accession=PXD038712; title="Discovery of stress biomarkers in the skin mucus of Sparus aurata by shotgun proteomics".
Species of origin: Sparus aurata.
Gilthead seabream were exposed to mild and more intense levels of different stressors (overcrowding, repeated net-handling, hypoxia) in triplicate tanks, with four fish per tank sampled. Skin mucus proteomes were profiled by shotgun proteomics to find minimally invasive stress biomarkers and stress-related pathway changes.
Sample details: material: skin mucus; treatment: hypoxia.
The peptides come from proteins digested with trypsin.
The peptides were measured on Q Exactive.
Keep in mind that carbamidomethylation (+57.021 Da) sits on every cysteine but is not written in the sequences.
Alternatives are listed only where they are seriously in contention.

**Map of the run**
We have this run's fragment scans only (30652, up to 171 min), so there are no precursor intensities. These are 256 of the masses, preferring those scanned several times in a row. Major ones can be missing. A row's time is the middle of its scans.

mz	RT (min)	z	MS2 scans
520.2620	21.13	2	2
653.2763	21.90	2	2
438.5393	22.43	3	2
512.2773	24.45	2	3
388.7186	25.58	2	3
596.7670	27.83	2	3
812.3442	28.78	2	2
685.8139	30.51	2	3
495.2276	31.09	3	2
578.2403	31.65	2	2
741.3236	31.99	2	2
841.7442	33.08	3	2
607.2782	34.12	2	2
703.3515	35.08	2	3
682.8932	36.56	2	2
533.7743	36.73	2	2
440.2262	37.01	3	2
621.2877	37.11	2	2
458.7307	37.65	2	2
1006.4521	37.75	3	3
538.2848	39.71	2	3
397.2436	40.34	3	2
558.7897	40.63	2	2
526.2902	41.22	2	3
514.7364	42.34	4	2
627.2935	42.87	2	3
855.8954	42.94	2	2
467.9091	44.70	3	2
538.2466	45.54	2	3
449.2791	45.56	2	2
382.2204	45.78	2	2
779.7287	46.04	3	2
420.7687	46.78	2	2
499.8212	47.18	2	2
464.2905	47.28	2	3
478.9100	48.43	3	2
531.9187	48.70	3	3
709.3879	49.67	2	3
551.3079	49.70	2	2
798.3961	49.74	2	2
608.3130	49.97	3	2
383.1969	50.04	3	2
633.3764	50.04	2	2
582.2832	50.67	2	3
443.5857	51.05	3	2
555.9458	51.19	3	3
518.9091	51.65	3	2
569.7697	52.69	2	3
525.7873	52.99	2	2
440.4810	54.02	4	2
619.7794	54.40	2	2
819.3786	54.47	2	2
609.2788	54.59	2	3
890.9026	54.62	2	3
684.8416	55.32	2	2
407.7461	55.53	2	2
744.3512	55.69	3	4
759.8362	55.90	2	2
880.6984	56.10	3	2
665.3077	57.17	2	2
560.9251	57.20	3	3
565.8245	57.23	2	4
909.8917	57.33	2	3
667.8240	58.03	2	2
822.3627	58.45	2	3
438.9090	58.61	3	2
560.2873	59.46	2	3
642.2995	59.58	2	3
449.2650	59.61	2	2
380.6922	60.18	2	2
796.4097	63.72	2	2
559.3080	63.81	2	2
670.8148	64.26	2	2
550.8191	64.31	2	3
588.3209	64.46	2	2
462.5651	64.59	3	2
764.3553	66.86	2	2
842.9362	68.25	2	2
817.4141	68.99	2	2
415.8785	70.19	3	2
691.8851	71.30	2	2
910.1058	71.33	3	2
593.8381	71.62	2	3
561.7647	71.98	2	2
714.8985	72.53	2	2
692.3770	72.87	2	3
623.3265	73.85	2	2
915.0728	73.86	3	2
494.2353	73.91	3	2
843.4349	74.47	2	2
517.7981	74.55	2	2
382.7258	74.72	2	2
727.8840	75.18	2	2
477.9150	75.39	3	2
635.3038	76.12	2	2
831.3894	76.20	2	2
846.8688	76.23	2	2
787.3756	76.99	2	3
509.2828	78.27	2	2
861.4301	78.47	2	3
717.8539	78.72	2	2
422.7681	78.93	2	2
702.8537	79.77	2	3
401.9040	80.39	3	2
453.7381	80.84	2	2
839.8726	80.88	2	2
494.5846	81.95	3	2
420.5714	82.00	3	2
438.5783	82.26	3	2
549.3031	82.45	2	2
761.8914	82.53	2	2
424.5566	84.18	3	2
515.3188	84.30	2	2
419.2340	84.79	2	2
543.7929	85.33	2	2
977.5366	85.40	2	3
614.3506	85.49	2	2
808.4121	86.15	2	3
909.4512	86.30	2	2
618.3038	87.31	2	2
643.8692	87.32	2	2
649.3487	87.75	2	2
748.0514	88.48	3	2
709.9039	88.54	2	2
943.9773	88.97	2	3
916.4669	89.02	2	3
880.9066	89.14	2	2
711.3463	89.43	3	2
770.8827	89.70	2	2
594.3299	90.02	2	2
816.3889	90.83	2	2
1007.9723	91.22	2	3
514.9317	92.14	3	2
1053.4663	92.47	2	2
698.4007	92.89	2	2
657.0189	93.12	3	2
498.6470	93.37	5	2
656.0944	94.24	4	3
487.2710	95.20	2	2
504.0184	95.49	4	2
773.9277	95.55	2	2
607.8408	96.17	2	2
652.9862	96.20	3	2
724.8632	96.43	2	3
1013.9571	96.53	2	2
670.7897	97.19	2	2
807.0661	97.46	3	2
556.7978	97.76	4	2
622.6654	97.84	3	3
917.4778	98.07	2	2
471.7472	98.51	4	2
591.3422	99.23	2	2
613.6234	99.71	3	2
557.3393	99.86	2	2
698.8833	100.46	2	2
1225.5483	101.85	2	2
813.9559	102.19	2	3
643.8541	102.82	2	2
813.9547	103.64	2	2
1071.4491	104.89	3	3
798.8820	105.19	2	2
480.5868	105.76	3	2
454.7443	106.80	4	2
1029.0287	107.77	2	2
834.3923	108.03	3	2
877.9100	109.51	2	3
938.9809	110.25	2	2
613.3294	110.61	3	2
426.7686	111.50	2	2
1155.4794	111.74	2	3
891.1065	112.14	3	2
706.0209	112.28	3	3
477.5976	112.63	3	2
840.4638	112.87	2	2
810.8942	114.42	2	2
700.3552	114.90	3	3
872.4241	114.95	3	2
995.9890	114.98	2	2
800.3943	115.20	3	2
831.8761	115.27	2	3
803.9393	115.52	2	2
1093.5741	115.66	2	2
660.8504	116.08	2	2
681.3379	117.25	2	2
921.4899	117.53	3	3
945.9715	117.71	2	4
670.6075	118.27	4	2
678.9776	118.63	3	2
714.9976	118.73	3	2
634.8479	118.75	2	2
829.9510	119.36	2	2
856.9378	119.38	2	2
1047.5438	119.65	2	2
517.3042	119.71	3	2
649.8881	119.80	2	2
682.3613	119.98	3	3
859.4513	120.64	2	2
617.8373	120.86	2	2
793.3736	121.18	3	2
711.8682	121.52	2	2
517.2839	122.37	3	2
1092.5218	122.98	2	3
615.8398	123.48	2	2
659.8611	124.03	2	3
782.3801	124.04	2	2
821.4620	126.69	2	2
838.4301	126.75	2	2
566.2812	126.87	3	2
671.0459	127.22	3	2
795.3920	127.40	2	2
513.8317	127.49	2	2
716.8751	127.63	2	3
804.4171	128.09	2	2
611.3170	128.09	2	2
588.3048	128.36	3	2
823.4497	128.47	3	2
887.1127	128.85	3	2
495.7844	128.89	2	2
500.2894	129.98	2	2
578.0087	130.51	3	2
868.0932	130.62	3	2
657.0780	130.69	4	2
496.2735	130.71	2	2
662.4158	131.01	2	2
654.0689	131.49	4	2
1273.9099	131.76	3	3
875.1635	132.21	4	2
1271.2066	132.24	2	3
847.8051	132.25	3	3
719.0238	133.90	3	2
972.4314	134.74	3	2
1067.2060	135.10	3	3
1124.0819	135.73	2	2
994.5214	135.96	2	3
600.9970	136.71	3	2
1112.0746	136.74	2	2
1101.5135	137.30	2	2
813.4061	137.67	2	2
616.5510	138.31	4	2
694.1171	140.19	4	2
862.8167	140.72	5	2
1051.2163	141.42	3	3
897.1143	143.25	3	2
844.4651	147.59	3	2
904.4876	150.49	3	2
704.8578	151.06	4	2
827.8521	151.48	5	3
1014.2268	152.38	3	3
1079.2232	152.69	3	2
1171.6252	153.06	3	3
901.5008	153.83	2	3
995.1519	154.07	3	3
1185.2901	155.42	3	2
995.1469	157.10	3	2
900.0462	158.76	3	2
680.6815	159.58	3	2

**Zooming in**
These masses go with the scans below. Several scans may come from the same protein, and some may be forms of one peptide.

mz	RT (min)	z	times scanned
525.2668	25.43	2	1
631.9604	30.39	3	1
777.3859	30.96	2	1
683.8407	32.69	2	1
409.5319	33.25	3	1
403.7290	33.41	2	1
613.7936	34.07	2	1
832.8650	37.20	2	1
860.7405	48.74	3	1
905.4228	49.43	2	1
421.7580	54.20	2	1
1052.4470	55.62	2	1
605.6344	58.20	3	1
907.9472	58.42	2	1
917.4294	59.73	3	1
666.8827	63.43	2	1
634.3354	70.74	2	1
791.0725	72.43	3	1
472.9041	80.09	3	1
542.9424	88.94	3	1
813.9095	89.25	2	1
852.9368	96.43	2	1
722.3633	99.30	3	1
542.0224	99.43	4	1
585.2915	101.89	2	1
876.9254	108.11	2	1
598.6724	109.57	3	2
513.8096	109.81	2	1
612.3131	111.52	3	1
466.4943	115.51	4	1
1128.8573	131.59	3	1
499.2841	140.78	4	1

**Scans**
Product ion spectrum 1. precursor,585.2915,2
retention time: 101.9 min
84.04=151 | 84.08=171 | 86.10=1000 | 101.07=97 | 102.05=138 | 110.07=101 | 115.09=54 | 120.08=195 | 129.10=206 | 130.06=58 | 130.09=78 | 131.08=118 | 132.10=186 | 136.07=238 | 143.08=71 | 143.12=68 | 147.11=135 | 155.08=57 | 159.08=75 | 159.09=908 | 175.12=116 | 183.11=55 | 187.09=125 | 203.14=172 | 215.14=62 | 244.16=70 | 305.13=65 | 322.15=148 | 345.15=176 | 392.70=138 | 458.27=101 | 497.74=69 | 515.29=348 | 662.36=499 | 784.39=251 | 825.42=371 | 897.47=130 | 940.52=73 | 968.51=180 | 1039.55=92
Peak annotations: 159.09 -> immonium W, 662.36 -> y6, 825.42 -> y7, 515.29 -> y5, 136.07 -> immonium Y, 120.08 -> immonium F, 345.15 -> b3, 131.08 -> a2, 175.12 -> y1, 458.27 -> y4, 159.08 -> b2, 497.74 -> y8-NH3^2, 155.08 -> int GP
Leading candidate: SAWYFGPVSR [near certain, 99%]
Protein: V-crk avian sarcoma virus CT10 oncogene homolog-like (CRKL, A0A671X5C2)

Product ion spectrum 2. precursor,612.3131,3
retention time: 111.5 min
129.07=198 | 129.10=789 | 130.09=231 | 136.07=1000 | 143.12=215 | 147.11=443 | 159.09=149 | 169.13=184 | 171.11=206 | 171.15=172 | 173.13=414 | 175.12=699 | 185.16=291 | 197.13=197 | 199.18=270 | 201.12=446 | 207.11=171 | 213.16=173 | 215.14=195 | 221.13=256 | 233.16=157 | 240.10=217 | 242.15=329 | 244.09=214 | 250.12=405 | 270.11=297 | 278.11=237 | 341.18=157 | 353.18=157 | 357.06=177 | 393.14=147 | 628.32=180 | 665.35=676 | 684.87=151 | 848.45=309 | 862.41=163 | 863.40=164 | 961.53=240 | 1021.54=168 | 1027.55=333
Peak annotations: 136.07 -> immonium Y, 175.12 -> y1, 665.35 -> y12^2, 250.12 -> a2, 848.45 -> y7, 270.11 -> int PGD, 961.53 -> y8, 278.11 -> b2, 393.14 -> b3
Leading candidate: NYDLPGDVLSEELSKR [very likely, 90%]
Protein: E3 UFM1-protein ligase 1 (UFL1, A0A671U8X2)

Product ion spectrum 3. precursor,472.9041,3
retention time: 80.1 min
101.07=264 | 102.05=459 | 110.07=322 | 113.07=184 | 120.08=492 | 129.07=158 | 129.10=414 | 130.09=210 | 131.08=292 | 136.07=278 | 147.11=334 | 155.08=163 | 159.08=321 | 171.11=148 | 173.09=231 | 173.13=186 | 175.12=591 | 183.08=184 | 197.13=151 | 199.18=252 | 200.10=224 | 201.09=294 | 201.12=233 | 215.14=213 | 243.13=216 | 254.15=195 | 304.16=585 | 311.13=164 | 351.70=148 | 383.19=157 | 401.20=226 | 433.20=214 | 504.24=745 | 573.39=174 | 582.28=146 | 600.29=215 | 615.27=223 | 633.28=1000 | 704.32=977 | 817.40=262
Peak annotations: 633.28 -> y5, 704.32 -> y6, 504.24 -> y4, 175.12 -> y1, 304.16 -> y2, 102.05 -> immonium E, 159.08 -> b2, 201.09 -> int EA, 131.08 -> a2, 101.07 -> immonium Q, 817.40 -> y7, 201.12 -> int SL, 173.09 -> int EA-CO, 401.20 -> b4, 200.10 -> int AQ, 615.27 -> y5-H2O, 243.13 -> int LE, 600.29 -> b6, 433.20 -> y3, 215.14 -> int LE-CO, 254.15 -> b3-H2O, 173.13 -> int SL-CO, 183.08 -> int EA-H2O, 383.19 -> b4-H2O, 582.28 -> b6-H2O
Leading candidate: ASLEAQIAEAEER [near certain, 99%]
Protein: Keratin 4 (LOC115583917, A0A671XAX9) (or a close relative)

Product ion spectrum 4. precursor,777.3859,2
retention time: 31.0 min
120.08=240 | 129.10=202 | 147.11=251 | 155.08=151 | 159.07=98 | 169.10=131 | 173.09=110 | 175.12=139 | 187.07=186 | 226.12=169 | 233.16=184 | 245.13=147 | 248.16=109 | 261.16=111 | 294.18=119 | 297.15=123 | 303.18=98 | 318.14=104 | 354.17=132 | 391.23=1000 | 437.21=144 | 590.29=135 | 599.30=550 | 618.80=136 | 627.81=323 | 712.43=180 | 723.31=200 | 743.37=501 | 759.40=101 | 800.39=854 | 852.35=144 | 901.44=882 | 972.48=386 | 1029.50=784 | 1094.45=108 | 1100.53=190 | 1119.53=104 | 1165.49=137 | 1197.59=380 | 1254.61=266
Peak annotations: 901.44 -> y10, 800.39 -> y9, 1029.50 -> y12, 599.30 -> y14^2, 743.37 -> y8, 972.48 -> y11, 1197.59 -> y14, 627.81 -> y15^2, 1254.61 -> y15, 1100.53 -> y13, 187.07 -> b2, 226.12 -> int GPA, 155.08 -> int GP, 175.12 -> y1, 618.80 -> y15-H2O^2, 590.29 -> y14-H2O^2, 169.10 -> int PA, 297.15 -> int PAGA, 173.09 -> int AT, 303.18 -> y3, 159.07 -> a2
Leading candidate: GEIGPAGATGPSGAQGAR [near certain, 99%]
Protein: Collagen, type I, alpha 2 (COL1A2, A0A671TPX8)

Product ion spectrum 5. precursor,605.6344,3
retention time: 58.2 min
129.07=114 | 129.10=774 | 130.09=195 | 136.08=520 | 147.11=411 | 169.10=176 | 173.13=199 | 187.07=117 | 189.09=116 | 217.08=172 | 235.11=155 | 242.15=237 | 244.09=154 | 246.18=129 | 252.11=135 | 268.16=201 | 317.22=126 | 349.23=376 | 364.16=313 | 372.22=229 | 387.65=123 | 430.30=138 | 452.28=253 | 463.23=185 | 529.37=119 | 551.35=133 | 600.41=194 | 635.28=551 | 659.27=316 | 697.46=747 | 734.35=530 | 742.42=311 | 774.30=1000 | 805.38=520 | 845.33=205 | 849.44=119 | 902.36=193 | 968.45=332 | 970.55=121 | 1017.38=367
Peak annotations: 774.30 -> b8, 129.10 -> y1-H2O, 697.46 -> y7, 147.11 -> y1, 349.23 -> y7^2, 1017.38 -> b11, 659.27 -> b7, 452.28 -> int PAVLA, 845.33 -> b9, 268.16 -> int PAV, 130.09 -> y1-NH3, 600.41 -> y6, 902.36 -> b10, 169.10 -> int PA, 217.08 -> int DT, 244.09 -> int GAD, 430.30 -> y4, 551.35 -> int PAVLAV, 246.18 -> y2, 317.22 -> y3, 387.65 -> b8^2, 970.55 -> y10, 529.37 -> y5, 187.07 -> int AD, 189.09 -> int DT-CO, 129.07 -> int GA
Leading candidate: DDRGSGADAGDTPAVLAVK [near certain, 99%]
Protein: Delta-aminolevulinic acid dehydratase (ALAD, A0A671XVW2)

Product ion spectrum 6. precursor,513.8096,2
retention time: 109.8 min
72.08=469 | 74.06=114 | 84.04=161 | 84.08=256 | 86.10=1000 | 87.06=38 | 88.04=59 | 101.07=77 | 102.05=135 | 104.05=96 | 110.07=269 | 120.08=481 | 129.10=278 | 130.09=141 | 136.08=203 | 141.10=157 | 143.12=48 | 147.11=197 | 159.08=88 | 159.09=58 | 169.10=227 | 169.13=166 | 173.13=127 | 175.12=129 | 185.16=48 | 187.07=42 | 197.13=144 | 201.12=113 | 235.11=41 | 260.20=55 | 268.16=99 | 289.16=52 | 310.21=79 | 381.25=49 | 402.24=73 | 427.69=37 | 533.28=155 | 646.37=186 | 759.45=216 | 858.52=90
Peak annotations: 86.10 -> immonium L/I, 72.08 -> immonium V, 169.10 -> b2, 759.45 -> y7, 646.37 -> y6, 169.13 -> int PV-CO, 141.10 -> a2, 533.28 -> y5, 197.13 -> int PV, 175.12 -> y1, 268.16 -> b3, 104.05 -> immonium M, 858.52 -> y8, 310.21 -> int PVL, 402.24 -> y4, 289.16 -> y3, 381.25 -> b4
Leading candidate: APVLLMLGGR [near certain, 99%]
Protein: Acylamino-acid-releasing enzyme (zgc:136971, A0A671YXC0)

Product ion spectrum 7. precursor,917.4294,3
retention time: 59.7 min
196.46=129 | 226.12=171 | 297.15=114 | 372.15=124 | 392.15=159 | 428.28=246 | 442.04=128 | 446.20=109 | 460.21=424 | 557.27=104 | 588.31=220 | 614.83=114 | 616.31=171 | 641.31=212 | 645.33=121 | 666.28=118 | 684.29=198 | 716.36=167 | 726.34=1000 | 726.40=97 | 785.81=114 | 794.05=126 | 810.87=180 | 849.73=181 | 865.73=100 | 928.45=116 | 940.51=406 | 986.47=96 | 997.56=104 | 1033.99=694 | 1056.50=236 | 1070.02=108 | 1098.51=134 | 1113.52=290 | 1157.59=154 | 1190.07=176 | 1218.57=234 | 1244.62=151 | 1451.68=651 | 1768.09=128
Peak annotations: 726.34 -> y16^2, 1033.99 -> y22^2, 1451.68 -> y16, 460.21 -> y4, 1113.52 -> y12, 1056.50 -> y11, 1218.57 -> y27^2, 588.31 -> y5, 641.31 -> y14^2, 684.29 -> b8, 1190.07 -> y26^2, 226.12 -> int GPA, 616.31 -> int P(ox)GFQGL, 716.36 -> y7, 372.15 -> b4, 645.33 -> y6, 666.28 -> b8-H2O, 446.20 -> int P(ox)GFQ, 557.27 -> y12^2
Leading candidate: GEQGPSGAP(ox)GFQGLP(ox)GPAGPGGEAGKP(ox)GDR [long shot, 35%]
Protein: Collagen, type I, alpha 2 (COL1A2, A0A671TPX8), if the peptide is right

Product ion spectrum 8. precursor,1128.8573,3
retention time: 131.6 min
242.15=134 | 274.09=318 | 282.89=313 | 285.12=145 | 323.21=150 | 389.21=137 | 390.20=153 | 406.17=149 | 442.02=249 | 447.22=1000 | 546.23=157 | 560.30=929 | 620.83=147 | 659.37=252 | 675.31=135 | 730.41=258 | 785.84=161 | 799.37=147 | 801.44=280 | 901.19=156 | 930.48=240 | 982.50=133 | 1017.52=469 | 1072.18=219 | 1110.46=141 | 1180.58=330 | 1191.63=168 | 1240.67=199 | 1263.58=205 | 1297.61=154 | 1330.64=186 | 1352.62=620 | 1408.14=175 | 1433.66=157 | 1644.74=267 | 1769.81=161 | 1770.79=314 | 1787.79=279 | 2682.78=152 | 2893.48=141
Peak annotations: -
Leading candidate: no peptide assigned

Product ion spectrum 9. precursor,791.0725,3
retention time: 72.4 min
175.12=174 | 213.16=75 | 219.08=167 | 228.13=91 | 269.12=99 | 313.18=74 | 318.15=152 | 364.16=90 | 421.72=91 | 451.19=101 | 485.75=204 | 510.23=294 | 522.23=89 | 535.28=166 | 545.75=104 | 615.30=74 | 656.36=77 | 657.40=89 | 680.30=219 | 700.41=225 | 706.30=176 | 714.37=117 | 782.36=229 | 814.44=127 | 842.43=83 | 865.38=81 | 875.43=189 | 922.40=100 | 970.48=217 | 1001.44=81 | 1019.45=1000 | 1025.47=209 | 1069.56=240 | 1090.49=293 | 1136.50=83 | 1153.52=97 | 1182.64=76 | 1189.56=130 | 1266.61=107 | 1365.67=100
Peak annotations: 1019.45 -> y11, 510.23 -> y11^2, 1090.49 -> y12, 1069.56 -> b10, 680.30 -> y7, 970.48 -> b9, 1189.56 -> y13, 714.37 -> b7, 545.75 -> y12^2, 451.19 -> y4, 922.40 -> y10, 269.12 -> int PGN, 228.13 -> int QV, 364.16 -> y3, 522.23 -> y5, 842.43 -> b8, 1001.44 -> y11-H2O, 865.38 -> y9, 1182.64 -> b11, 213.16 -> int VL, 615.30 -> b6, 313.18 -> b3
Leading candidate: LAQSSQVQQVLVAPGNAGTASCGK [near certain, 99%]
Protein: Trifunctional purine biosynthetic protein adenosine-3 (GART, A0A671XRT1)

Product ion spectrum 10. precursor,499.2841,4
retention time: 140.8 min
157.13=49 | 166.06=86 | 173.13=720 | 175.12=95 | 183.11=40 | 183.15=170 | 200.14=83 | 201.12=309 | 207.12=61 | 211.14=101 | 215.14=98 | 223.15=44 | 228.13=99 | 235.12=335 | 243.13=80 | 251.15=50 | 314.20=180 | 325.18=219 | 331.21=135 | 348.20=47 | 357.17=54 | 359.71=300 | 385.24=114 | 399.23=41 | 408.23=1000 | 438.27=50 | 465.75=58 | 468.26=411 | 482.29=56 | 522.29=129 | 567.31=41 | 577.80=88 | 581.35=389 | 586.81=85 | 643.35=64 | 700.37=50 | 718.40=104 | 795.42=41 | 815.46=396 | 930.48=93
Peak annotations: 408.23 -> y7^2, 173.13 -> a2, 468.26 -> y4, 815.46 -> y7, 581.35 -> y5, 235.12 -> int PH, 201.12 -> b2, 359.71 -> y6^2, 325.18 -> int PLN, 314.20 -> b3, 183.15 -> int PL-CO, 331.21 -> y3, 522.29 -> y9^2, 385.24 -> b4, 718.40 -> y6, 211.14 -> int PL, 228.13 -> int LN, 215.14 -> int LE-CO, 175.12 -> y1, 930.48 -> y8, 577.80 -> y10-H2O^2, 586.81 -> y10^2, 200.14 -> int LN-CO, 243.13 -> int LE, 643.35 -> y11^2, 207.12 -> int PH-CO, 465.75 -> y8^2, 482.29 -> b5, 357.17 -> int NLE, 251.15 -> int HI, 438.27 -> int PLNL, 700.37 -> y12^2, 348.20 -> int PHI, 223.15 -> int HI-CO, 567.31 -> int PLNLE, 183.11 -> b2-H2O
Leading candidate: SLLAPLNLEIDPHIHGVR [near certain, 99%]
Protein: Keratin 4 (LOC115583917, A0A671XAX9) (or a close relative)

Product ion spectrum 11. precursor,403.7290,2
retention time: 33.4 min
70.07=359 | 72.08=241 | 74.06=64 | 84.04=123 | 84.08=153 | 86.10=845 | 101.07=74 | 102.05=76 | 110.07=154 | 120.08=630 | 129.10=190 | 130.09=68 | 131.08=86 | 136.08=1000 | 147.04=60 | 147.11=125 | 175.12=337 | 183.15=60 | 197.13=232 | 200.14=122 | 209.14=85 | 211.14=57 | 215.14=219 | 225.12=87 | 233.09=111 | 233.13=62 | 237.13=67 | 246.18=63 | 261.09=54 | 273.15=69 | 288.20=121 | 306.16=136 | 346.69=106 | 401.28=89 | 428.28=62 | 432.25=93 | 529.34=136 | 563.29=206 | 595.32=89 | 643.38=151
Peak annotations: -
Leading candidate: unidentified

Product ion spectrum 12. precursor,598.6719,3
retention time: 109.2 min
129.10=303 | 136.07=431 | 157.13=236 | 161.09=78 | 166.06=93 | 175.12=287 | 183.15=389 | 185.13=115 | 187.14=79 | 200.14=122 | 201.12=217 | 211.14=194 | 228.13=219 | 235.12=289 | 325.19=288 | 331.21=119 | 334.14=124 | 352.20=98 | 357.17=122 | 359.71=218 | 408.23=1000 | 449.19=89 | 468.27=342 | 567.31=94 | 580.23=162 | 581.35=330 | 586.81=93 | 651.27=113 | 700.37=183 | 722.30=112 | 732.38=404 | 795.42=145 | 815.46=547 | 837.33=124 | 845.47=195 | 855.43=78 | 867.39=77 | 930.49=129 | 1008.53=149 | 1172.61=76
Relative to scan 10, the neutral mass is about 200.11 Da lighter. The peaks in common include that scan's y4, y5, y6^2, y7, y7^2, y8, y10^2 and y12^2. Moved by the same mass: scan 10's b4 to 185.13 (b2 here).
Peak annotations: 408.23 -> y7^2, 815.46 -> y7, 183.15 -> int PL-CO, 468.27 -> y4, 581.35 -> y5, 235.12 -> int PH, 325.19 -> int PLN, 175.12 -> y1, 157.13 -> a2, 228.13 -> int LN, 359.71 -> y6^2, 211.14 -> int PL, 700.37 -> y12^2, 930.49 -> y8, 357.17 -> int NLE, 200.14 -> int LN-CO, 331.21 -> y3, 185.13 -> b2, 567.31 -> int PLNLE, 586.81 -> y10^2, 1172.61 -> y10
Leading candidate: LAPLNLEIDPHIHGVR [near certain, 99%]
Protein: Keratin 4 (LOC115583917, A0A671XAX9) (or a close relative)

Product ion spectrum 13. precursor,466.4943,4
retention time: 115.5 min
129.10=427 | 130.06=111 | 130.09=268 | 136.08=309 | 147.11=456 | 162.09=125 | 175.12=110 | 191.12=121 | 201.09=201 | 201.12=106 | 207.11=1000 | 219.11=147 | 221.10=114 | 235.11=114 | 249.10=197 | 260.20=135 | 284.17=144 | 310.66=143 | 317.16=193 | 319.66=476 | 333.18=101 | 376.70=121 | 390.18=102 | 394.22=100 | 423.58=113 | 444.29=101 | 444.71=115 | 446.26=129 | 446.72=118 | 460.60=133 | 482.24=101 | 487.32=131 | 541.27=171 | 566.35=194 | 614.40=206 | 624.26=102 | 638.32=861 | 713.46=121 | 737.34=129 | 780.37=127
Peak annotations: 638.32 -> y5, 319.66 -> y5^2, 147.11 -> y1, 129.10 -> y1-H2O, 130.09 -> y1-NH3, 541.27 -> y4, 284.17 -> y2, 310.66 -> y5-H2O^2, 394.22 -> y3-H2O
Leading candidate: NPFFHGIIAEVPEQHK [very likely, 90%]
Protein: Spermidine/spermine N1-acetyltransferase family member 2 (SAT2, A0A671VM17)

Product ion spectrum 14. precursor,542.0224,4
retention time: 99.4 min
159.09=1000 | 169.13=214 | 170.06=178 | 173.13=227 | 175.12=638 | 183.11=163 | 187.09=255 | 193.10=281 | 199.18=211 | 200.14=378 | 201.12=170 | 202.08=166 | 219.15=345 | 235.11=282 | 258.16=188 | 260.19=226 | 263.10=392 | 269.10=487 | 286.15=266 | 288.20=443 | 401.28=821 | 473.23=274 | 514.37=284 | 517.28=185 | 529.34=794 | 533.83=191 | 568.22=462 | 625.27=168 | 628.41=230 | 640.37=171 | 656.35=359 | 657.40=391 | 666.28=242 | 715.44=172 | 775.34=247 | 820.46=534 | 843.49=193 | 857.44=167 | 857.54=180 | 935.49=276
Peak annotations: 401.28 -> y3, 175.12 -> y1, 269.10 -> b2, 568.22 -> b10^2, 288.20 -> y2, 514.37 -> y4, 666.28 -> b12-H2O^2, 628.41 -> y5, 715.44 -> y6
Leading candidate: MHDEDVVHGDLTTSNILLR [very likely, 90%]
Protein: non-specific serine/threonine protein kinase (TP53RK, A0A671YH52)

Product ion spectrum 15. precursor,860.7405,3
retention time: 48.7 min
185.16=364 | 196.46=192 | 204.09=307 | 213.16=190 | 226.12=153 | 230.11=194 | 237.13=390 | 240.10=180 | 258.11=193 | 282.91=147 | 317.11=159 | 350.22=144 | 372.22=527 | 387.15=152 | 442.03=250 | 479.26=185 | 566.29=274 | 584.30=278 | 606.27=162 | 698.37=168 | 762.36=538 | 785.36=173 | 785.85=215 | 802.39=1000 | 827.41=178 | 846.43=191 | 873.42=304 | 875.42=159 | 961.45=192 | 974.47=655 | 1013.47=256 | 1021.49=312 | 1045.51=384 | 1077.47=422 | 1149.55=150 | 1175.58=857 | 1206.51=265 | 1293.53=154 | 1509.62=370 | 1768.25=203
Peak annotations: 802.39 -> y7, 974.47 -> y9, 237.13 -> b2, 1045.51 -> y10, 1021.49 -> b9, 873.42 -> y8, 566.29 -> b5, 479.26 -> b4, 785.36 -> y7-NH3, 606.27 -> y5, 875.42 -> b8-H2O, 387.15 -> int QEE, 1149.55 -> b10, 350.22 -> b3
Leading candidate: VHIESPETQQEEQATAPVNTEDK [near certain, 99%]
Protein: Phosphatase and actin regulator (phactr2, A0A671YRH6)

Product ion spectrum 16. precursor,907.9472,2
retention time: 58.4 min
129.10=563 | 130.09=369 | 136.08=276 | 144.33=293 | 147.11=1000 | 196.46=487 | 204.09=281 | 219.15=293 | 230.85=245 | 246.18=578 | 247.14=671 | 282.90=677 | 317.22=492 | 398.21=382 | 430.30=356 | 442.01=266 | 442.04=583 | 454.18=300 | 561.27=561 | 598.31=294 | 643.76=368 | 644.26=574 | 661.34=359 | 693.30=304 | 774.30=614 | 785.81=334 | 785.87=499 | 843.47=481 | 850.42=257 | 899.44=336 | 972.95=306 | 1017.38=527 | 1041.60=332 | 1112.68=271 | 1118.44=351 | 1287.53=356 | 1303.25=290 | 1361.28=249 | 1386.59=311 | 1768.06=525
Same neutral mass as scan 5, at another charge and at about the same time. Recurring here: that scan's b8, b11, y1, y2, y3 and y4.
Peak annotations: 147.11 -> y1, 774.30 -> b8, 246.18 -> y2, 644.26 -> b14^2 isotope, 129.10 -> y1-H2O, 1017.38 -> b11, 317.22 -> y3, 130.09 -> y1-NH3, 643.76 -> b14^2, 430.30 -> y4, 1118.44 -> b12, 899.44 -> precursor-NH3^2, 1041.60 -> y11, 693.30 -> b15^2, 850.42 -> y18^2
Leading candidate: DDRGSGADAGDTPAVLAVK [near certain, 99%]
Protein: Delta-aminolevulinic acid dehydratase (ALAD, A0A671XVW2)

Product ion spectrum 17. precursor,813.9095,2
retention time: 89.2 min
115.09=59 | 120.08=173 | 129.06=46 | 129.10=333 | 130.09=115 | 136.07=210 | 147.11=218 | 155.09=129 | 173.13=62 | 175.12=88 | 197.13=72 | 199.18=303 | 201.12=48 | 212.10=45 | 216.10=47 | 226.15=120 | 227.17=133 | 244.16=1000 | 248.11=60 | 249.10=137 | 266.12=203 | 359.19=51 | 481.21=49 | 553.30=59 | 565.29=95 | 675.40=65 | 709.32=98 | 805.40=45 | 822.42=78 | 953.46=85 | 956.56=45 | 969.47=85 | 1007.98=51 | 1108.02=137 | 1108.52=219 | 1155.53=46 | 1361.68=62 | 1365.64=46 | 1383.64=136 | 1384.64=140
Peak annotations: 244.16 -> y2, 129.10 -> y1-H2O, 147.11 -> y1, 266.12 -> b2, 120.08 -> immonium F, 1384.64 -> b12 isotope, 249.10 -> b2-NH3, 1383.64 -> b12, 226.15 -> y2-H2O, 130.09 -> y1-NH3, 709.32 -> b6, 565.29 -> y10-NH3^2, 969.47 -> b8, 1361.68 -> y12, 173.13 -> int TV-CO, 248.11 -> b2-H2O, 359.19 -> y3, 481.21 -> b4, 201.12 -> int TV, 216.10 -> int NT, 1365.64 -> b12-H2O, 1155.53 -> b10, 805.40 -> y7
Leading candidate: HQNTVELFGEIDPK [near certain, 99%]
Protein: Prostaglandin E synthase 3 (PTGES3, A0A671XR36)

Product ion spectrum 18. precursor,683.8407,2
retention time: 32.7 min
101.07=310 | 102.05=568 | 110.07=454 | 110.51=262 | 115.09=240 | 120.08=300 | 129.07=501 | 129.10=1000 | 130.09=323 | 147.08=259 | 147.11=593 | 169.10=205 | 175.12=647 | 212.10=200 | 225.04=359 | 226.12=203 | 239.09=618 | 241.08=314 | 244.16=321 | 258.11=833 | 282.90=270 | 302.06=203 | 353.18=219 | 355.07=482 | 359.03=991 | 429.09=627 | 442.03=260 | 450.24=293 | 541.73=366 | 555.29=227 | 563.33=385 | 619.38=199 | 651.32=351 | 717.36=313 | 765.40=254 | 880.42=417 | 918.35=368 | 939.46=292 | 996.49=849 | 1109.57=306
Peak annotations: 996.49 -> y9, 258.11 -> b2, 175.12 -> y1, 102.05 -> a1, 563.33 -> y4, 241.08 -> b2-NH3, 101.07 -> immonium Q, 1109.57 -> y10, 939.46 -> y8, 765.40 -> y6, 555.29 -> y10^2, 353.18 -> b3-H2O
Leading candidate: EQIGSSAMPYKR [near certain, 99%]
Protein: Adenylosuccinate lyase (ADSL, A0A671WJR6)

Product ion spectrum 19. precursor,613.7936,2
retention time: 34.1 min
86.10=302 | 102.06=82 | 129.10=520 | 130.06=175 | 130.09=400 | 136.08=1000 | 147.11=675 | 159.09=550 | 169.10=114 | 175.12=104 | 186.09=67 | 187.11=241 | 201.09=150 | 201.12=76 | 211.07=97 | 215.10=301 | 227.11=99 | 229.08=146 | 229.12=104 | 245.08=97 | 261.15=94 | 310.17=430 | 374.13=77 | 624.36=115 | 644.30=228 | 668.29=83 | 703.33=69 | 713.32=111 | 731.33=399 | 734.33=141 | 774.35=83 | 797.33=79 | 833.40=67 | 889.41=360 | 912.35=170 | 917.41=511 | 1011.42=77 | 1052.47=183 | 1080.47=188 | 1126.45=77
Peak annotations: 136.08 -> immonium Y, 147.11 -> y1, 159.09 -> immonium W, 129.10 -> y1-H2O, 917.41 -> b8, 310.17 -> y2, 130.09 -> y1-NH3, 731.33 -> b7, 889.41 -> a8, 644.30 -> b6, 1080.47 -> b9, 1052.47 -> a9, 201.09 -> int AE, 713.32 -> b7-H2O, 227.11 -> b2-NH3, 102.06 -> immonium E, 703.33 -> a7
Leading candidate: SRAEAESWYK [very likely, 90%]
Protein: Keratin 4 (LOC115583917, A0A671XAX9) (or a close relative)

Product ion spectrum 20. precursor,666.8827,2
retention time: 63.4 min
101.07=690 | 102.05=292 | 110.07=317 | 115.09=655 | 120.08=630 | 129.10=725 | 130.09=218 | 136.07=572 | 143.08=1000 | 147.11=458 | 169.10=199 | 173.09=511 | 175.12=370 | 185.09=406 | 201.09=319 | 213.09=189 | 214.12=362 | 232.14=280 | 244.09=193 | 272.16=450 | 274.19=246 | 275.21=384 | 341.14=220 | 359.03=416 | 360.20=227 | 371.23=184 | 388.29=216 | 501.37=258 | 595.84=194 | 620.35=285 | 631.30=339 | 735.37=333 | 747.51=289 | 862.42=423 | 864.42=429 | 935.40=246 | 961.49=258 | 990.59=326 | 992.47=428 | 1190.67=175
Peak annotations: 143.08 -> b2, 129.10 -> y1-H2O, 115.09 -> a2, 120.08 -> immonium F, 147.11 -> y1, 275.21 -> y2, 214.12 -> b3, 990.59 -> y8, 102.05 -> immonium E, 747.51 -> y6, 501.37 -> y4, 130.09 -> y1-NH3, 388.29 -> y3, 595.84 -> y10^2, 1190.67 -> y10
Leading candidate: AAAENEFVLLKK [near certain, 99%]
Protein: Keratin 4 (LOC115583917, A0A671XAX9) (or a close relative)
Probably mixed in: DPQQEDFLQGR/2 at m/z 666.81, with 175.12 -> y1, 213.09 -> b2, 232.14 -> y2, 341.14 -> b3, 360.20 -> y3, 620.35 -> y5, 735.37 -> y6, 992.47 -> y8

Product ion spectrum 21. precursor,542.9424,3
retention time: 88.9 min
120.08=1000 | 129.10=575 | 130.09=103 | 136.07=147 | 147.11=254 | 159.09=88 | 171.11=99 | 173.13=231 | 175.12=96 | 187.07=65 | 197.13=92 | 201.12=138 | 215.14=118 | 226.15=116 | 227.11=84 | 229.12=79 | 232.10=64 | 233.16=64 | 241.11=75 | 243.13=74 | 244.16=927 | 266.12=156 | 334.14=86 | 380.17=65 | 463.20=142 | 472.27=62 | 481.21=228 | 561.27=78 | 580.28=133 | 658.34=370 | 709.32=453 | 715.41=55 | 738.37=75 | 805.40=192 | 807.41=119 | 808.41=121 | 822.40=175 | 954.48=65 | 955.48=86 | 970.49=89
The same neutral mass as scan 17, at another charge and at about the same time. Recurring here: that scan's b2, b4, b6, y1, y2 and y7.
Peak annotations: 120.08 -> immonium F, 244.16 -> y2, 129.10 -> y1-H2O, 709.32 -> b6, 658.34 -> y6, 147.11 -> y1, 173.13 -> int TV-CO, 481.21 -> b4, 805.40 -> y7, 822.40 -> b7, 266.12 -> b2, 463.20 -> b4-H2O, 201.12 -> int TV, 580.28 -> b5, 215.14 -> int EL-CO, 226.15 -> y2-H2O, 130.09 -> y1-NH3, 334.14 -> int FGE, 229.12 -> int VE, 241.11 -> b4^2, 243.13 -> int EL, 380.17 -> b3, 187.07 -> int GE, 232.10 -> b4-H2O^2, 472.27 -> y4
Leading candidate: HQNTVELFGEIDPK [near certain, 99%]
Protein: Prostaglandin E synthase 3 (PTGES3, A0A671XR36)

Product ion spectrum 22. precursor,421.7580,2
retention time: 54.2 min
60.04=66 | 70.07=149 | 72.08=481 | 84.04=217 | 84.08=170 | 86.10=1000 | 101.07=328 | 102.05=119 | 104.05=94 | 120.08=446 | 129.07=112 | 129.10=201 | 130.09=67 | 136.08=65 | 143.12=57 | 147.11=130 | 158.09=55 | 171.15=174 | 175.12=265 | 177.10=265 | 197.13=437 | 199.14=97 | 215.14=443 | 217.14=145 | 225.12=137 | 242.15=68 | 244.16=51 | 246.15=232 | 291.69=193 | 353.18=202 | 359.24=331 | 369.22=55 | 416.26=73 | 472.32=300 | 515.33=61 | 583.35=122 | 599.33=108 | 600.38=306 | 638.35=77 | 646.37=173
Peak annotations: 86.10 -> immonium L/I, 215.14 -> a2, 359.24 -> y3, 101.07 -> immonium Q, 600.38 -> y5, 472.32 -> y4, 175.12 -> y1, 246.15 -> y2, 84.04 -> immonium E-H2O, 353.18 -> b3-H2O, 225.12 -> b2-H2O, 583.35 -> y5-NH3, 102.05 -> a1, 242.15 -> int IQ, 158.09 -> y1-NH3
Leading candidate: EIQILAR [near certain, 98%]
Protein: RNA helicase (LOC115587515, A0A671TVN7)

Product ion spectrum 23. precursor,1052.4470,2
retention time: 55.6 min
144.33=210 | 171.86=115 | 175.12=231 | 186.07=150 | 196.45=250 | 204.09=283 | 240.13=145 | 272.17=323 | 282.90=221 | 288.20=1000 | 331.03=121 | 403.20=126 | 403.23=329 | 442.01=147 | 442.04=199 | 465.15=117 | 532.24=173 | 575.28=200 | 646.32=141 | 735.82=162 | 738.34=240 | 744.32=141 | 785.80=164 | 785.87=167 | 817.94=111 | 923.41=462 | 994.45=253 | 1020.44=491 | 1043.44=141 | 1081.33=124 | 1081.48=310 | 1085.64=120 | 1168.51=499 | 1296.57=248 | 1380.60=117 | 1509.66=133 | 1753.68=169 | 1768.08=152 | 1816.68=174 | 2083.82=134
Peak annotations: 288.20 -> y2, 1168.51 -> y11, 1020.44 -> precursor-CH4SO^2, 923.41 -> y8, 403.23 -> y3, 1081.48 -> y10, 994.45 -> y9, 1296.57 -> y12, 738.34 -> y6, 175.12 -> y1, 575.28 -> y5, 1816.68 -> b16, 532.24 -> b4, 240.13 -> b2, 744.32 -> b6-CH4SO, 1043.44 -> precursor-H2O^2, 403.20 -> b3
Leading candidate: (pyro)-QKYEEM(ox)QSSAGQYGDDLR [near certain, 99%]
Protein: Keratin 4 (LOC115583917, A0A671XAX9) (or a close relative)

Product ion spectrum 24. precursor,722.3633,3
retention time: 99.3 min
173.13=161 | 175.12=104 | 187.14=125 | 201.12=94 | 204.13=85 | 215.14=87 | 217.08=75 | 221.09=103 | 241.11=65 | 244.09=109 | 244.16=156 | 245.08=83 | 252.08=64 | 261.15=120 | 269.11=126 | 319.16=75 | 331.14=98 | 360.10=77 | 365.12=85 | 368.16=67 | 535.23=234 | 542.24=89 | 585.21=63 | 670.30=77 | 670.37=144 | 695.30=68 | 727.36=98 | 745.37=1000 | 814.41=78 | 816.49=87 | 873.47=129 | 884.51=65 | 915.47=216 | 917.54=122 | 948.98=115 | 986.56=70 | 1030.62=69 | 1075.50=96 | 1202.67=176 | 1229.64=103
Peak annotations: 1202.67 -> y11, 670.37 -> y12^2, 269.11 -> b2, 917.54 -> y8, 948.98 -> y17^2, 175.12 -> y1, 816.49 -> y7, 1030.62 -> y9, 241.11 -> a2
Leading candidate: MHDEDVVHGDLTTSNILLR [very likely, 90%]
Protein: non-specific serine/threonine protein kinase (TP53RK, A0A671YH52)

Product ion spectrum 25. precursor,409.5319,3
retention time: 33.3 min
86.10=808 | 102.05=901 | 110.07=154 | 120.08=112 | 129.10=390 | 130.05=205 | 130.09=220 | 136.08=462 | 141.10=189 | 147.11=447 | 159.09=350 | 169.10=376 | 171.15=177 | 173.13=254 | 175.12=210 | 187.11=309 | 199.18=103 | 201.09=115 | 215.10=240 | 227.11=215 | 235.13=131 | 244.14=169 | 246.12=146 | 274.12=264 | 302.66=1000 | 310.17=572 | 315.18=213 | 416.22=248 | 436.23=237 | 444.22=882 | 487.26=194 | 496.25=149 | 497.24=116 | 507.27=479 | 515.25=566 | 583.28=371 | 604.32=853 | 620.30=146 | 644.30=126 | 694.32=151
The same neutral mass as scan 19, in a different charge state. The peaks in common include that scan's b6, y1 and y2.
Peak annotations: 102.05 -> immonium E, 444.22 -> b4, 310.17 -> y2, 515.25 -> b5, 136.08 -> immonium Y, 147.11 -> y1, 129.10 -> y1-H2O, 583.28 -> y4, 159.09 -> immonium W, 416.22 -> a4, 130.09 -> y1-NH3, 227.11 -> b2-NH3, 315.18 -> b3, 487.26 -> a5, 244.14 -> b2, 694.32 -> y5-H2O, 496.25 -> y3, 644.30 -> b6, 497.24 -> b5-H2O
Leading candidate: SRAEAESWYK [near certain, 99%]
Protein: Keratin 4 (LOC115583917, A0A671XAX9) (or a close relative)

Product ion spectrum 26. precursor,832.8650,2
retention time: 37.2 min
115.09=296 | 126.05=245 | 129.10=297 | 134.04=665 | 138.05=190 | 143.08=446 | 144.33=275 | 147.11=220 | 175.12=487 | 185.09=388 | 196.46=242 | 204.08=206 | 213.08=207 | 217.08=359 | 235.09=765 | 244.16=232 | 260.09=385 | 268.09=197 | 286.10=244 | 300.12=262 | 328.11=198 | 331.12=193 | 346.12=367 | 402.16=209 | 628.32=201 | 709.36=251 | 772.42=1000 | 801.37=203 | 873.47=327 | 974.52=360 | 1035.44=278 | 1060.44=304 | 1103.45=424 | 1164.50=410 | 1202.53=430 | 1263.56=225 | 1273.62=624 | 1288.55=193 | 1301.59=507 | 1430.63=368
Peak annotations: 235.09 -> y2, 134.04 -> y1, 1301.59 -> b13, 143.08 -> b2, 1202.53 -> b12, 1103.45 -> b11, 1164.50 -> y10, 260.09 -> int SGD, 1430.63 -> b14, 346.12 -> y3-H2O, 217.08 -> y2-H2O, 115.09 -> a2, 1035.44 -> y9, 1263.56 -> y11, 402.16 -> b5, 331.12 -> int ASGD
Leading candidate: AASGDVESDRDVVETD [near certain, 99%]
Protein: Scaffold attachment factor B (safb, A0A671VNI5)

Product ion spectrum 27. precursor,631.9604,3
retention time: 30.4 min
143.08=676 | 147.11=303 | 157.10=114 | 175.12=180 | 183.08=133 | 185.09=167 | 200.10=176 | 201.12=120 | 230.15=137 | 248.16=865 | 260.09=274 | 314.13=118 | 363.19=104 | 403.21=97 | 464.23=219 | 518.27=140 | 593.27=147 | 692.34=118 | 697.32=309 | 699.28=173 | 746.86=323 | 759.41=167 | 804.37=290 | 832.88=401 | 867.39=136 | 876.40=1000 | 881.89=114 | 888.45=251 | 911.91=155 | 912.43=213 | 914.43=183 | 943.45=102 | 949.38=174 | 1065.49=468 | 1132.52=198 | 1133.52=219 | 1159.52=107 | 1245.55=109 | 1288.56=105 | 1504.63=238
Compared with scan 26, this peptide measures about 229.14 Da heavier. Recurring here: that scan's b2. Moved by the same mass: that scan's y1 to 363.19 (y3 here), y2 to 464.23 (y4 here).
Peak annotations: 876.40 -> y16^2, 248.16 -> y2, 143.08 -> b2, 832.88 -> y15^2, 746.86 -> y13^2, 697.32 -> y12^2, 147.11 -> y1, 804.37 -> y14^2, 260.09 -> int SGD, 464.23 -> y4, 699.28 -> b8-H2O, 911.91 -> y17^2, 593.27 -> y5, 230.15 -> y2-H2O, 867.39 -> y16-H2O^2, 692.34 -> y6, 363.19 -> y3
Leading candidate: AASGDVESDRDVVETDTK [near certain, 99%]
Protein: Scaffold attachment factor B (safb, A0A671VNI5)

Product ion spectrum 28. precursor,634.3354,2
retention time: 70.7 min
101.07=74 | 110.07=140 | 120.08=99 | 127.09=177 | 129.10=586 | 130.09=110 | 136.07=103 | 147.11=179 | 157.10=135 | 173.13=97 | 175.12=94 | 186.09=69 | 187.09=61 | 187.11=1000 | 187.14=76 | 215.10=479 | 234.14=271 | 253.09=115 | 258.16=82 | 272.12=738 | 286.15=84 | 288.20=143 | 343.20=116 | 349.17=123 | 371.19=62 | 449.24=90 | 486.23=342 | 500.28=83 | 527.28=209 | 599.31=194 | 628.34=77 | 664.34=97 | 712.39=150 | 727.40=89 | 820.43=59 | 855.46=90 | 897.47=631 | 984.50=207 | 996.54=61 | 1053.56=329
Peak annotations: 187.11 -> a2, 272.12 -> b3, 897.47 -> y8, 129.10 -> y1-H2O, 215.10 -> b2, 486.23 -> y4, 1053.56 -> y10, 234.14 -> y2, 527.28 -> y10^2, 599.31 -> y5, 147.11 -> y1, 712.39 -> y6, 110.07 -> immonium H, 157.10 -> int VG, 349.17 -> y3, 343.20 -> a4, 253.09 -> int HD, 130.09 -> y1-NH3, 449.24 -> y8^2, 101.07 -> immonium Q, 186.09 -> int GQ, 371.19 -> b4, 996.54 -> y9
Leading candidate: DVGVGQLLHDSK [near certain, 99%]
Protein: Cytosolic non-specific dipeptidase (CNDP2, A0A671W6L7)

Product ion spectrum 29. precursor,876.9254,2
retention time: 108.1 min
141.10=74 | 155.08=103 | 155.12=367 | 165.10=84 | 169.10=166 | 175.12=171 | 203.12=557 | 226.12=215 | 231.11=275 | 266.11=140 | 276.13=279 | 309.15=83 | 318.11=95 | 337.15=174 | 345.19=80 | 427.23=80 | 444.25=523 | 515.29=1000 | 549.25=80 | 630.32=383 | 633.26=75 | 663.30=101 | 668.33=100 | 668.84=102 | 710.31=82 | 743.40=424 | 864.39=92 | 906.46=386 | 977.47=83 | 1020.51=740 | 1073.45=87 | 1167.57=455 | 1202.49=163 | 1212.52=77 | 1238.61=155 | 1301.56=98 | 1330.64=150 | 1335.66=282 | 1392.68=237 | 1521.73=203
Peak annotations: 515.29 -> y5, 1020.51 -> y9, 203.12 -> a2, 444.25 -> y4, 1167.57 -> y10, 743.40 -> y7, 906.46 -> y8, 630.32 -> y6, 1335.66 -> y12, 231.11 -> b2, 1392.68 -> y13, 226.12 -> int GPA, 1521.73 -> y14, 175.12 -> y1, 169.10 -> int PA, 1238.61 -> y11, 155.08 -> int GP, 668.84 -> y12^2 isotope, 668.33 -> y12^2, 318.11 -> int MEG, 427.23 -> y4-NH3, 141.10 -> int PA-CO
Leading candidate: VMEGPAFNYLDAPATR as its M+1 isotope [very likely, 90%]
Protein: Pyruvate dehydrogenase E1 component subunit beta (PDHB, A0A671XX00)

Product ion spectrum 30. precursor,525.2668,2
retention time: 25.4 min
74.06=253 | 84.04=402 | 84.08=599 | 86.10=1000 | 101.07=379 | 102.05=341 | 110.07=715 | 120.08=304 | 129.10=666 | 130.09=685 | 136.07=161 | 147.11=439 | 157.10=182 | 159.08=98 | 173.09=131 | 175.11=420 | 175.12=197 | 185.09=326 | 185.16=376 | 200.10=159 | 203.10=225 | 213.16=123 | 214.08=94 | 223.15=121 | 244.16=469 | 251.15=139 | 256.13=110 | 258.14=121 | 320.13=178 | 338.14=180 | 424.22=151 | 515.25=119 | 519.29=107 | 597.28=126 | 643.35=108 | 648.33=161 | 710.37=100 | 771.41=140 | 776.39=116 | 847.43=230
Peak annotations: 130.09 -> y1-NH3, 129.10 -> y1-H2O, 84.08 -> immonium K-NH3, 244.16 -> y2, 147.11 -> y1, 175.11 -> a2, 84.04 -> immonium E-H2O, 101.07 -> immonium Q, 102.05 -> immonium E, 185.09 -> b2-H2O, 120.08 -> immonium F, 74.06 -> a1, 847.43 -> y7, 203.10 -> b2, 648.33 -> y5, 424.22 -> y7^2, 776.39 -> y6, 256.13 -> b3-H2O, 519.29 -> y4
Leading candidate: TTAQEFQPK [near certain, 99%]
Protein: Uncharacterized protein (A0A671YKG0)

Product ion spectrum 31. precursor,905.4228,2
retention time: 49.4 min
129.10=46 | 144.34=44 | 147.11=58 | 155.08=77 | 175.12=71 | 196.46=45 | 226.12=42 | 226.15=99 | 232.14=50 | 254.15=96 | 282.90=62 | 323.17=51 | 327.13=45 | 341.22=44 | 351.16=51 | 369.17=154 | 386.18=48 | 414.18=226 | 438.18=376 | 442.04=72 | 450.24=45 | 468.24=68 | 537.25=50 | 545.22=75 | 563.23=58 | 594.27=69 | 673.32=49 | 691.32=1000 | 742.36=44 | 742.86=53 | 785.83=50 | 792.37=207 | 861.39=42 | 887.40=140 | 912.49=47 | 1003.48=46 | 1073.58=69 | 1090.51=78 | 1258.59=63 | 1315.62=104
Peak annotations: 1315.62 -> y13, 1090.51 -> y10, 155.08 -> a2, 175.12 -> y1, 1258.59 -> y12, 742.86 -> y15^2 isotope, 232.14 -> y2, 1003.48 -> y9, 327.13 -> b4, 742.36 -> y15^2
Leading candidate: (pyro)-QAGSPAGPASADQTQEVGR [very likely, 90%]
Protein: Serine/threonine-protein kinase MRCK alpha (CDC42BPA, A0A671WQL0)

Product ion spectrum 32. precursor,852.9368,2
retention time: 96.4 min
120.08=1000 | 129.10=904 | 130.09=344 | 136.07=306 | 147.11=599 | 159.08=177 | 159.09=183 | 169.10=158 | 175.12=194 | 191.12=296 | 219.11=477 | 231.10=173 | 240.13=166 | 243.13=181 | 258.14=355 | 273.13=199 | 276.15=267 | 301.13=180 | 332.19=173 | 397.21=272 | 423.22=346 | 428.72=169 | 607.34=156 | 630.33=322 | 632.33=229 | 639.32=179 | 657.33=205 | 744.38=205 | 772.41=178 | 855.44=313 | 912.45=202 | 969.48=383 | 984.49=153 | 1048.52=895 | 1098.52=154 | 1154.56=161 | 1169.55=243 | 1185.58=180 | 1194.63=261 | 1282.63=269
Peak annotations: 120.08 -> immonium F, 129.10 -> y1-H2O, 1048.52 -> y9, 147.11 -> y1, 219.11 -> b2, 969.48 -> b9, 258.14 -> y2-H2O, 423.22 -> y3, 130.09 -> y1-NH3, 191.12 -> a2, 1282.63 -> b12, 276.15 -> y2, 1169.55 -> b11, 657.33 -> b6, 1185.58 -> y10, 639.32 -> b6-H2O, 332.19 -> b3, 231.10 -> int TE, 607.34 -> y5, 1098.52 -> b10
Leading candidate: AFLSTHPNTEALFEK [near certain, 99%]
Protein: non-specific serine/threonine protein kinase (TP53RK, A0A671YH52)

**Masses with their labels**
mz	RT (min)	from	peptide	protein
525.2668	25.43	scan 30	TTAQEFQPK	Uncharacterized protein (A0A671YKG0)
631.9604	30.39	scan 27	AASGDVESDRDVVETDTK	safb
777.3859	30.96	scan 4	GEIGPAGATGPSGAQGAR	COL1A2
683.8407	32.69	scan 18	EQIGSSAMPYKR	ADSL
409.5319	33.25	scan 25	SRAEAESWYK	Keratin 4 (A0A671XAX9) (or a close relative)
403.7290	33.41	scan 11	unknown	-
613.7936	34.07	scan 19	SRAEAESWYK	Keratin 4 (A0A671XAX9) (or a close relative)
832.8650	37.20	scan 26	AASGDVESDRDVVETD	safb
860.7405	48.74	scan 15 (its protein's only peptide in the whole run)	VHIESPETQQEEQATAPVNTEDK	phactr2 (rests on one peptide)
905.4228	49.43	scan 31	(pyro)-QAGSPAGPASADQTQEVGR	CDC42BPA
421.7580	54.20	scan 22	EIQILAR	RNA helicase (A0A671TVN7)
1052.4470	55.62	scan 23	(pyro)-QKYEEM(ox)QSSAGQYGDDLR	Keratin 4 (A0A671XAX9) (or a close relative)
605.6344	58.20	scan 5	DDRGSGADAGDTPAVLAVK	ALAD
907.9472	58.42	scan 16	DDRGSGADAGDTPAVLAVK	ALAD
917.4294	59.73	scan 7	GEQGPSGAP(ox)GFQGLP(ox)GPAGPGGEAGKP(ox)GDR (only a guess)	COL1A2, if the peptide is right
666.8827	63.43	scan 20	AAAENEFVLLKK	Keratin 4 (A0A671XAX9) (or a close relative)
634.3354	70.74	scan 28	DVGVGQLLHDSK	CNDP2
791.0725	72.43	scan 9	LAQSSQVQQVLVAPGNAGTASCGK	GART
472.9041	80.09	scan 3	ASLEAQIAEAEER	Keratin 4 (A0A671XAX9) (or a close relative)
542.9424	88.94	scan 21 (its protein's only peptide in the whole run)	HQNTVELFGEIDPK	PTGES3 (rests on one peptide)
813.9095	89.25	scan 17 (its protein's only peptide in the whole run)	HQNTVELFGEIDPK	PTGES3 (rests on one peptide)
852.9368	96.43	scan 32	AFLSTHPNTEALFEK	TP53RK
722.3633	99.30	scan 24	MHDEDVVHGDLTTSNILLR	TP53RK
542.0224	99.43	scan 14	MHDEDVVHGDLTTSNILLR	TP53RK
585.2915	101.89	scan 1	SAWYFGPVSR	CRKL
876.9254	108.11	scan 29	VMEGPAFNYLDAPATR as its M+1 isotope	PDHB
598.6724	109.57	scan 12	LAPLNLEIDPHIHGVR	Keratin 4 (A0A671XAX9) (or a close relative)
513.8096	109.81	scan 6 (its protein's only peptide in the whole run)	APVLLMLGGR	Acylamino-acid-releasing enzyme (A0A671YXC0) (rests on one peptide)
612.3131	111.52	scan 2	NYDLPGDVLSEELSKR	UFL1
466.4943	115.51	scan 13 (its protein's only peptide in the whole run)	NPFFHGIIAEVPEQHK	SAT2 (rests on one peptide)
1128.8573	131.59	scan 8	unknown	-
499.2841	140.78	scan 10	SLLAPLNLEIDPHIHGVR	Keratin 4 (A0A671XAX9) (or a close relative)

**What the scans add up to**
- Scans 3, 10, 12, 19, 20, 23 and 25: 6 peptides of Keratin 4 (LOC115583917, A0A671XAX9). These scans cover residues 92-109, 208-219, 295-322 and 350-362 of its 484 residues.
- Scans 14, 24 and 32: 2 peptides of non-specific serine/threonine protein kinase (TP53RK, A0A671YH52). These scans cover residues 134-152 and 189-203 of its 236 residues.
- Scans 26 and 27: 2 peptides of Scaffold attachment factor B (safb, A0A671VNI5). These scans cover residues 256-273 of its 837 residues.